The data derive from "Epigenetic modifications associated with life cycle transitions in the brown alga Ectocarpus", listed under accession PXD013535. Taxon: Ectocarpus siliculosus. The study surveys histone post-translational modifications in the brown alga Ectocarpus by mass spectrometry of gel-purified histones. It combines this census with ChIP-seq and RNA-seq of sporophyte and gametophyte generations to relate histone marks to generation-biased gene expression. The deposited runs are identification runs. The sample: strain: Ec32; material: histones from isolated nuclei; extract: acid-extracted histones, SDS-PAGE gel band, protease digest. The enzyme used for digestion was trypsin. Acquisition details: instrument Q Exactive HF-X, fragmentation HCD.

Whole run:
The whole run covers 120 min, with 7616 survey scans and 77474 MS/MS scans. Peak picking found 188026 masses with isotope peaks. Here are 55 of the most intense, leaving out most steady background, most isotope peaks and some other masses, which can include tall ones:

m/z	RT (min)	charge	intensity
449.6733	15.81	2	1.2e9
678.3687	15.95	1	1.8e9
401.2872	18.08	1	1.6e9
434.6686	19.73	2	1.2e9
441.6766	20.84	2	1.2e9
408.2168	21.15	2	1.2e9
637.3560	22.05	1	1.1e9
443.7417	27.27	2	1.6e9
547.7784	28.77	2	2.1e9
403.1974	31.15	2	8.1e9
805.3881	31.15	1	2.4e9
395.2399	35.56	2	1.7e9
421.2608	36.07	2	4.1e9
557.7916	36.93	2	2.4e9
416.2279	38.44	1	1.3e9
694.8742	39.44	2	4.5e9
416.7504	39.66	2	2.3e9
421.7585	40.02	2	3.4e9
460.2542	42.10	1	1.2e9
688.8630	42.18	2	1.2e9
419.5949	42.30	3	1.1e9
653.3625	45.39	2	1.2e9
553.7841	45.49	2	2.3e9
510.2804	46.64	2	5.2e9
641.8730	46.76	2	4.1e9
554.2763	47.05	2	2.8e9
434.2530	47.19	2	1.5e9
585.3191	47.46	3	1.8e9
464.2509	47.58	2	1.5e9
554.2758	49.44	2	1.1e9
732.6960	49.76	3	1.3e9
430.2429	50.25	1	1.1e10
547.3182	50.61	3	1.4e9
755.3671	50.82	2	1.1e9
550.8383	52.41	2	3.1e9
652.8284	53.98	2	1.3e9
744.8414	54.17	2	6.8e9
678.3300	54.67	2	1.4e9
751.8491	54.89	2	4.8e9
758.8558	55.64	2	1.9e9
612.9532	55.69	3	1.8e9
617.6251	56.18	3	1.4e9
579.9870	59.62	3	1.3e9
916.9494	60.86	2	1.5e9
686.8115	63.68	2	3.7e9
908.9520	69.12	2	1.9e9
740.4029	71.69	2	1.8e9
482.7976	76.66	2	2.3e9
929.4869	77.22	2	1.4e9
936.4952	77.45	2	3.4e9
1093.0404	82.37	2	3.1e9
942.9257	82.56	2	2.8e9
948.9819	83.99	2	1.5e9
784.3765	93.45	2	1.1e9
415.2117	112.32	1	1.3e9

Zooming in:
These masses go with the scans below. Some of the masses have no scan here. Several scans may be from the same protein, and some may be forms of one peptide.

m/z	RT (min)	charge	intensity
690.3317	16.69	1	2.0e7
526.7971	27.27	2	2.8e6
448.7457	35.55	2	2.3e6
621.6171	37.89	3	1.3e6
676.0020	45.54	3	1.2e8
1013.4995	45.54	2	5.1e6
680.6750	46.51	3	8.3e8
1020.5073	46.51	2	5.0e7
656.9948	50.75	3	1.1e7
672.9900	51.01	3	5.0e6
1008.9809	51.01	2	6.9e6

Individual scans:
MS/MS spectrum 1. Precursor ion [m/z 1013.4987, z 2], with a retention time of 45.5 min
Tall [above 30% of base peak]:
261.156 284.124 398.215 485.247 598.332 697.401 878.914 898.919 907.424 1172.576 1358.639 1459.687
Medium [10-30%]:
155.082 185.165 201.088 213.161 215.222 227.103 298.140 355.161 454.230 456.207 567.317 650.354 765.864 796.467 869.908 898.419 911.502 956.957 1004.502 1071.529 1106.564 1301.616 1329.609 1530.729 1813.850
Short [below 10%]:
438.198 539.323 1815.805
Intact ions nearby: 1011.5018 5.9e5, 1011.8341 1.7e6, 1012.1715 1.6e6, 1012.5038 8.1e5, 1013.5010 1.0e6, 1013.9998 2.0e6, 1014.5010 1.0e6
Annotation: int. GP 155.082, a(2) 185.165, int. EA 201.088, b(2) 213.161, int. PE 227.103, y(3) 261.156, int. GPE 284.124, int. PEA 298.140, int. GPEA 355.161, y(4) 398.215, int. PEATG 456.207, y(5) 485.247, a(6) 539.323, b(6) 567.317, y(6) 598.332, b(7)-H2O 650.354, y(7) 697.401, y(15)²⁺ 765.864, y(8) 796.467, y(17)-H2O²⁺ 869.908, y(17)²⁺ 878.914, y(18)-H2O²⁺ 898.419, y(18)-NH3²⁺ 898.919, y(18)²⁺ 907.424, y(9) 911.502, y(19)²⁺ 956.957, prec-H2O²⁺ 1004.502, y(10) 1071.529, y(11) 1172.576, y(12) 1301.616, b(13) 1329.609, y(13) 1358.639, y(14) 1459.687, y(15) 1530.729, y(18) 1813.850
Peptide: IVGPEATGETC[+57.0215]DVVISHGGK - 99%
Source protein: ferredoxin--NADP(+) reductase (Esi_0112_0005, D8LCX8)

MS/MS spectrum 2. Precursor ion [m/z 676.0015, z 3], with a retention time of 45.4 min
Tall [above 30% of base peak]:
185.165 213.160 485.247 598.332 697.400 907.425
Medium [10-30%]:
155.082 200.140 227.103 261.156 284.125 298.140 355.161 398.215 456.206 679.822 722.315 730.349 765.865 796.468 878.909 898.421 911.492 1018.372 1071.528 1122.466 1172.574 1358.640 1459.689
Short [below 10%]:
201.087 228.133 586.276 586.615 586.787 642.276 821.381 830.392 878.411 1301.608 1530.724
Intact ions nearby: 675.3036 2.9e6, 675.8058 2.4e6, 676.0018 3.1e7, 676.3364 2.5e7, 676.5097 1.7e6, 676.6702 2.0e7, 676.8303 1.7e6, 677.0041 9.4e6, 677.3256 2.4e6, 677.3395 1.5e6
The same neutral mass as scan 1, in a different charge state and at about the same time. The peaks in common include scan 1's y(11), y(12), y(13), y(14), y(15), y(15)²⁺, y(17)²⁺ and y(18)²⁺.
Annotation: int. GP 155.082, a(2) 185.165, int. EA 201.087, b(2) 213.160, int. PE 227.103, y(3) 261.156, int. GPE 284.125, int. PEA 298.140, int. GPEA 355.161, y(4) 398.215, y(5) 485.247, y(17)³⁺ 586.276, y(17)³⁺ iso1 586.615, y(11)²⁺ 586.787, y(6) 598.332, y(13)²⁺ 679.822, y(7) 697.400, y(14)²⁺ 730.349, y(15)²⁺ 765.865, y(8) 796.468, y(16)-H2O²⁺ 821.381, y(16)²⁺ 830.392, y(17)²⁺ 878.909, y(18)-H2O²⁺ 898.421, y(18)²⁺ 907.425, y(9) 911.492, y(10) 1071.528, y(11) 1172.574, y(12) 1301.608, y(13) 1358.640, y(14) 1459.689, y(15) 1530.724
Peptide: IVGPEATGETC[+57.0215]DVVISHGGK - 99%
Source protein: ferredoxin--NADP(+) reductase (Esi_0112_0005, D8LCX8)

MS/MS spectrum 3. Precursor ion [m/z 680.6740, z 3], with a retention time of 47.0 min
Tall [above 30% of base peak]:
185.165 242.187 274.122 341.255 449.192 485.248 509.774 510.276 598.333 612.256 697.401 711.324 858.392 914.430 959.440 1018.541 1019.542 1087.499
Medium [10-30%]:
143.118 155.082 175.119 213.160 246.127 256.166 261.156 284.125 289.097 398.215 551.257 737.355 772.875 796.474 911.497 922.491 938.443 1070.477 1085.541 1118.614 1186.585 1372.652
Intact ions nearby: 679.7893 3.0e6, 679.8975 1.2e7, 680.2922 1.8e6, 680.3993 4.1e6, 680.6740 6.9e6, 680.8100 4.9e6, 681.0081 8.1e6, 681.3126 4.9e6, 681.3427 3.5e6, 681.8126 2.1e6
Relative to scan 1, this peptide measures about 14.02 Da heavier. The peaks in common include that scan's b(2), y(3), y(4), y(5), y(6), y(7), y(8) and y(9). Moved by the same mass, divided by the ion's charge: that scan's y(10) to 1085.541, y(11) to 1186.585, y(13) to 1372.652, y(15)²⁺ to 772.875, y(18)²⁺ to 914.430.
Annotation: a(2) 185.165, b(2) 213.160, a(3) 242.187, y(3) 261.156, int. GPE 284.125, y(4) 398.215, y(5) 485.248, y(6) 598.333, y(7) 697.401, y(14)²⁺ 737.355, y(15)²⁺ 772.875, y(8) 796.474, y(9) 911.497, y(18)²⁺ 914.430, b(19)-H2O²⁺ 938.443, y(10) 1085.541, y(11) 1186.585, y(13) 1372.652
Peptide: IVGPEATGETC[+71.0371]DVVISHGGK - 90%
Source protein: ferredoxin--NADP(+) reductase (Esi_0112_0005, D8LCX8)

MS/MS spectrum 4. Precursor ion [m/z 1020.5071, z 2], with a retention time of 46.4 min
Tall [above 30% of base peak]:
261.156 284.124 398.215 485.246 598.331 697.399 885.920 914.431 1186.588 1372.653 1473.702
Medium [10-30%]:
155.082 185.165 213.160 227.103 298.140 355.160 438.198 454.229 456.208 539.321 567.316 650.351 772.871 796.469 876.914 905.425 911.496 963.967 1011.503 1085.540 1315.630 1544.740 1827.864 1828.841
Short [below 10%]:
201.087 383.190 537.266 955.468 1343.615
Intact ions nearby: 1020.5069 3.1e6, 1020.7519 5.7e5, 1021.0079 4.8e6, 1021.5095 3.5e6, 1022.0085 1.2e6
The same neutral mass as scan 3, at another charge. The peaks in common include that scan's y(7), y(8), y(9), y(10), y(11), y(13), y(15)²⁺ and y(18)²⁺.
Annotation: int. GP 155.082, a(2) 185.165, int. EA 201.087, b(2) 213.160, int. PE 227.103, y(3) 261.156, int. GPE 284.124, int. PEA 298.140, int. GPEA 355.160, int. VGPE 383.190, y(4) 398.215, int. PEATG 456.208, y(5) 485.246, a(6) 539.321, b(6) 567.316, y(6) 598.331, b(7)-H2O 650.351, y(7) 697.399, y(15)²⁺ 772.871, y(8) 796.469, y(17)-H2O²⁺ 876.914, y(17)²⁺ 885.920, y(18)-H2O²⁺ 905.425, y(9) 911.496, y(18)²⁺ 914.431, b(10) 955.468, y(19)²⁺ 963.967, prec-H2O²⁺ 1011.503, y(10) 1085.540, y(11) 1186.588, y(12) 1315.630, b(13) 1343.615, y(13) 1372.653, y(14) 1473.702, y(15) 1544.740, y(18) 1827.864
Peptide: IVGPEATGETC[+71.0371]DVVISHGGK - 90%
Source protein: ferredoxin--NADP(+) reductase (Esi_0112_0005, D8LCX8)

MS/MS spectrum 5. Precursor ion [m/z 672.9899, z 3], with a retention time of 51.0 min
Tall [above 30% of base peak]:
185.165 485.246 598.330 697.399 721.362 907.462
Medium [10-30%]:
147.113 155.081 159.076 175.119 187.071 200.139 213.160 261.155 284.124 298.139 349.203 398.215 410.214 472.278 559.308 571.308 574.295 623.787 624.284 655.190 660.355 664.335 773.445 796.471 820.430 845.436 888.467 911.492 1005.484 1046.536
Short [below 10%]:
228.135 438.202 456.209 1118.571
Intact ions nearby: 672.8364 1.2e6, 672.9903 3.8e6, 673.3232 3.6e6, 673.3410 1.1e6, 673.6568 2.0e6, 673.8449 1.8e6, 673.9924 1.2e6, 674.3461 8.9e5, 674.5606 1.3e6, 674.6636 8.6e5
Annotation: y(1) 147.113, int. GP 155.081, int. TG 159.076, a(2) 185.165, int. GE 187.071, b(2) 213.160, y(3) 261.155, int. GPE 284.124, int. PEA 298.139, y(7)²⁺ 349.203, y(4) 398.215, int. PEATG 456.209, y(5) 485.246, y(6) 598.330, y(7) 697.399, y(8) 796.471, y(9) 911.492
Peptide: IVGPEATGETC[+47.9847]DVVISHGGK - 35% or other - 65%
Source protein: ferredoxin--NADP(+) reductase (Esi_0112_0005, D8LCX8), if the peptide is right

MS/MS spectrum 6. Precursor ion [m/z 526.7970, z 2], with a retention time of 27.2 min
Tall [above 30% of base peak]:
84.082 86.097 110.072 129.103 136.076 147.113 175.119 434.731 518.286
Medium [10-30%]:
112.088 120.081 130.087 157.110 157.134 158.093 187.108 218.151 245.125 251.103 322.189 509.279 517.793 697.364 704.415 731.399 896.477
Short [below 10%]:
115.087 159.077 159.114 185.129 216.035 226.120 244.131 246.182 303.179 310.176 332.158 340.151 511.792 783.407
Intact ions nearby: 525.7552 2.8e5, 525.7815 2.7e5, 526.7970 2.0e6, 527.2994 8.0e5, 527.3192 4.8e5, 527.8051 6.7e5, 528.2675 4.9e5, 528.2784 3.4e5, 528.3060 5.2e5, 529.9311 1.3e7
Annotation: imm L/I 86.097, imm R-NH3 112.088, imm Y 136.076, y(1)-H2O 157.110, y(1)-NH3 158.093, y(1) 175.119, y(2)-NH3 245.125, y(3)-NH3 332.158, prec-H2O²⁺ 517.793, prec-NH3²⁺ 518.286, b(6) 704.415, y(7) 783.407, y(8) 896.477
Peptide: RLYSIASSR - 99%
Source protein: ferredoxin--NADP(+) reductase (Esi_0112_0005, D8LCX8)

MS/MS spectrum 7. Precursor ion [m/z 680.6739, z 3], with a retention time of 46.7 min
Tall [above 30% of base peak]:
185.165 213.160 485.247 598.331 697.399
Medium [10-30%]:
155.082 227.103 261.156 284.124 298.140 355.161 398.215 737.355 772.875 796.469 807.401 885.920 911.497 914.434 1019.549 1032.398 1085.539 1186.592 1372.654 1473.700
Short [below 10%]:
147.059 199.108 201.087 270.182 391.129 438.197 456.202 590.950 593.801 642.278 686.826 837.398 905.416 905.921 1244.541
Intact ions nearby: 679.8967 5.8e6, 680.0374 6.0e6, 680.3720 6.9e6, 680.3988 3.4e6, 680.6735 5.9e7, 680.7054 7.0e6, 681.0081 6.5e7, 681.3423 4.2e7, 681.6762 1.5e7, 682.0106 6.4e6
Same neutral mass as scan 4, at another charge and at about the same time. Recurring here: scan 4's y(9), y(10), y(11), y(13), y(14), y(15)²⁺, y(17)²⁺ and y(18)²⁺.
Annotation: int. GP 155.082, a(2) 185.165, int. PE-CO 199.108, int. EA 201.087, b(2) 213.160, int. PE 227.103, y(3) 261.156, b(3) 270.182, int. GPE 284.124, int. PEA 298.140, int. GPEA 355.161, int. TC[+71.0371]D 391.129, y(4) 398.215, y(5) 485.247, y(17)³⁺ 590.950, y(11)²⁺ 593.801, y(6) 598.331, y(13)²⁺ 686.826, y(7) 697.399, y(14)²⁺ 737.355, y(15)²⁺ 772.875, y(8) 796.469, y(16)²⁺ 837.398, y(17)²⁺ 885.920, y(18)-NH3²⁺ 905.921, y(9) 911.497, y(18)²⁺ 914.434, y(10) 1085.539, y(11) 1186.592, b(12) 1244.541, y(13) 1372.654, y(14) 1473.700
Peptide: IVGPEATGETC[+71.0371]DVVISHGGK - 90%
Source protein: ferredoxin--NADP(+) reductase (Esi_0112_0005, D8LCX8)

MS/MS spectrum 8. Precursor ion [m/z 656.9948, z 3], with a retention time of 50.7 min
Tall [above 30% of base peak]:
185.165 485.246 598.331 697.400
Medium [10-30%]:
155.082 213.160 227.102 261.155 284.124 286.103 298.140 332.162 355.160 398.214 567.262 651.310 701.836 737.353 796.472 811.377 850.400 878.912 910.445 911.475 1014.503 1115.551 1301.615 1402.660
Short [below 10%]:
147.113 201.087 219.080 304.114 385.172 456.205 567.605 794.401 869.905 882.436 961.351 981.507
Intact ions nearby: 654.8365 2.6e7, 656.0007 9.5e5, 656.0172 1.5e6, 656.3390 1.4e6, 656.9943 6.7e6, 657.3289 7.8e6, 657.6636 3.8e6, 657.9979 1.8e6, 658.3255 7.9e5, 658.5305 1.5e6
Relative to scan 2, this peptide measures about 57.02 Da lighter. Shared peaks include scan 2's b(2), y(3), y(4), y(5), y(6), y(7) and y(8). Moved by the same mass, divided by the ion's charge: that scan's y(10) to 1014.503, y(11) to 1115.551, y(13) to 1301.615, y(13)²⁺ to 651.310, y(14) to 1402.660.
Annotation: y(1) 147.113, int. GP 155.082, a(2) 185.165, int. EA 201.087, b(2) 213.160, int. PE 227.102, y(3) 261.155, int. GPE 284.124, int. PEA 298.140, int. GPEA 355.160, y(4) 398.214, int. PEATG 456.205, y(5) 485.246, y(6) 598.331, y(13)²⁺ 651.310, y(7) 697.400, y(14)²⁺ 701.836, y(15)²⁺ 737.353, y(8) 796.472, y(17)²⁺ 850.400, y(18)-H2O²⁺ 869.905, y(18)²⁺ 878.912, y(10) 1014.503, y(11) 1115.551, y(13) 1301.615, y(14) 1402.660
Peptide: IVGPEATGETCDVVISHGGK - 99%
Source protein: ferredoxin--NADP(+) reductase (Esi_0112_0005, D8LCX8)

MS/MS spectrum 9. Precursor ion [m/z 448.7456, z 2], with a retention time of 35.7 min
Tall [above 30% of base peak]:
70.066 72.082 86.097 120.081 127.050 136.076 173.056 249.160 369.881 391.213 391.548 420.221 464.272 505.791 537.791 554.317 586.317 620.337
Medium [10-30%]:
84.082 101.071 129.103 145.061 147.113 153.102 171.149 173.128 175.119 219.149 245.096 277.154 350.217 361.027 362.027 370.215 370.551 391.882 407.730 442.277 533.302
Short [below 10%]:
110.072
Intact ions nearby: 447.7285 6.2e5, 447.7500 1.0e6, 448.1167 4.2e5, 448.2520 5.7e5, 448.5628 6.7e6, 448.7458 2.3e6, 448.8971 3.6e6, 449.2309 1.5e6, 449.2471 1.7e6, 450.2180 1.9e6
Annotation: imm L/I 86.097, imm Y 136.076, y(1) 175.119, a(2) 249.160, b(2) 277.154, y(4) 420.221, y(5) 533.302, y(6) 620.337
Peptide: LYSIASSR - 99%
Source protein: ferredoxin--NADP(+) reductase (Esi_0112_0005, D8LCX8)

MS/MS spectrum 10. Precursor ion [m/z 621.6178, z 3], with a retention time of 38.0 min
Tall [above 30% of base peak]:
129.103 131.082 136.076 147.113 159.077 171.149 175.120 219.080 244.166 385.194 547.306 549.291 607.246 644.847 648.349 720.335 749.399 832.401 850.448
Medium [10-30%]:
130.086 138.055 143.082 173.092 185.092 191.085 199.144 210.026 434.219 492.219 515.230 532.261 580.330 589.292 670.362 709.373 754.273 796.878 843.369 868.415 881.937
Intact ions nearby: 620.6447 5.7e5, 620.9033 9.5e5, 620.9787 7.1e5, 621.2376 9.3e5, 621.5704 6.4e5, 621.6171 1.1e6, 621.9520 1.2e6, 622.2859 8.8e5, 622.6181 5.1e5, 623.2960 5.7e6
Annotation: imm Y 136.076, y(1) 175.120, y(3) 434.219, b(4) 492.219, y(14)³⁺ 515.230, y(4) 547.306, b(5) 607.246, y(5) 648.349, y(6) 749.399, b(6) 754.273, y(7) 850.448
Peptide: RYGDDM[+15.9949]TGTTTTLC[+57.0215]VR - 99%
Source protein: ferredoxin--NADP(+) reductase (Esi_0112_0005, D8LCX8)

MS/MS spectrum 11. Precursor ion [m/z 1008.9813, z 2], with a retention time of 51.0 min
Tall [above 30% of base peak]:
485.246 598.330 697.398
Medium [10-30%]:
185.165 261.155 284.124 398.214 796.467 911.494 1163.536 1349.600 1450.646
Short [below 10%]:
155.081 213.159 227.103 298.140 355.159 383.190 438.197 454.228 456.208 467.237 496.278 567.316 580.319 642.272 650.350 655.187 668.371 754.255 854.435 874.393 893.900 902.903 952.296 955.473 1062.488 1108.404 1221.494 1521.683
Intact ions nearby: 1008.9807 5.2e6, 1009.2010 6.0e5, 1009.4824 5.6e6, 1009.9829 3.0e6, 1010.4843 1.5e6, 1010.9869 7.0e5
Relative to scan 2, this peptide measures about 9.03 Da lighter. Recurring here: scan 2's b(2), y(3), y(4), y(5), y(6), y(7), y(8) and y(9). Shifted by that mass: scan 2's y(10) to 1062.488, y(11) to 1163.536, y(13) to 1349.600, y(14) to 1450.646, y(15) to 1521.683.
Annotation: int. GP 155.081, a(2) 185.165, b(2) 213.159, int. PE 227.103, y(3) 261.155, int. GPE 284.124, int. PEA 298.140, int. GPEA 355.159, int. VGPE 383.190, y(4) 398.214, int. PEATG 456.208, y(5)-H2O 467.237, y(5) 485.246, b(5) 496.278, b(6) 567.316, y(6)-H2O 580.319, y(6) 598.330, b(7)-H2O 650.350, y(7) 697.398, y(8) 796.467, y(17)²⁺ 874.393, y(18)-H2O²⁺ 893.900, y(18)²⁺ 902.903, y(9) 911.494, b(10) 955.473, y(10) 1062.488, y(11) 1163.536, b(12) 1221.494, y(13) 1349.600, y(14) 1450.646, y(15) 1521.683
Peptide: IVGPEATGETC[+47.9847]DVVISHGGK - 90%
Source protein: ferredoxin--NADP(+) reductase (Esi_0112_0005, D8LCX8)

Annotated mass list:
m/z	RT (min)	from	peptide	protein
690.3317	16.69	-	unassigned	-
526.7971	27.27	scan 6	RLYSIASSR	ferredoxin--NADP(+) reductase (D8LCX8)
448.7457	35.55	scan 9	LYSIASSR	ferredoxin--NADP(+) reductase (D8LCX8)
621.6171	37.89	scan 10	RYGDDM[+15.9949]TGTTTTLC[+57.0215]VR	ferredoxin--NADP(+) reductase (D8LCX8)
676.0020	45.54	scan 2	IVGPEATGETC[+57.0215]DVVISHGGK	ferredoxin--NADP(+) reductase (D8LCX8)
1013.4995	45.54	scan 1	IVGPEATGETC[+57.0215]DVVISHGGK	ferredoxin--NADP(+) reductase (D8LCX8)
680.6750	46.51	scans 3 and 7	IVGPEATGETC[+71.0371]DVVISHGGK	ferredoxin--NADP(+) reductase (D8LCX8)
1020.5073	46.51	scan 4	IVGPEATGETC[+71.0371]DVVISHGGK	ferredoxin--NADP(+) reductase (D8LCX8)
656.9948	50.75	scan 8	IVGPEATGETCDVVISHGGK	ferredoxin--NADP(+) reductase (D8LCX8)
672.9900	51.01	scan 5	IVGPEATGETC[+47.9847]DVVISHGGK (only a guess)	ferredoxin--NADP(+) reductase (D8LCX8), if the peptide is right
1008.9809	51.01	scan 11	IVGPEATGETC[+47.9847]DVVISHGGK	ferredoxin--NADP(+) reductase (D8LCX8)

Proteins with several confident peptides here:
- Scans 1, 2, 3, 4, 6, 7, 8, 9, 10 and 11: 4 peptides of ferredoxin--NADP(+) reductase (Esi_0112_0005, D8LCX8). These scans cover residues 113-132 and 159-182 of its 414 residues. Scan 5 may belong here too.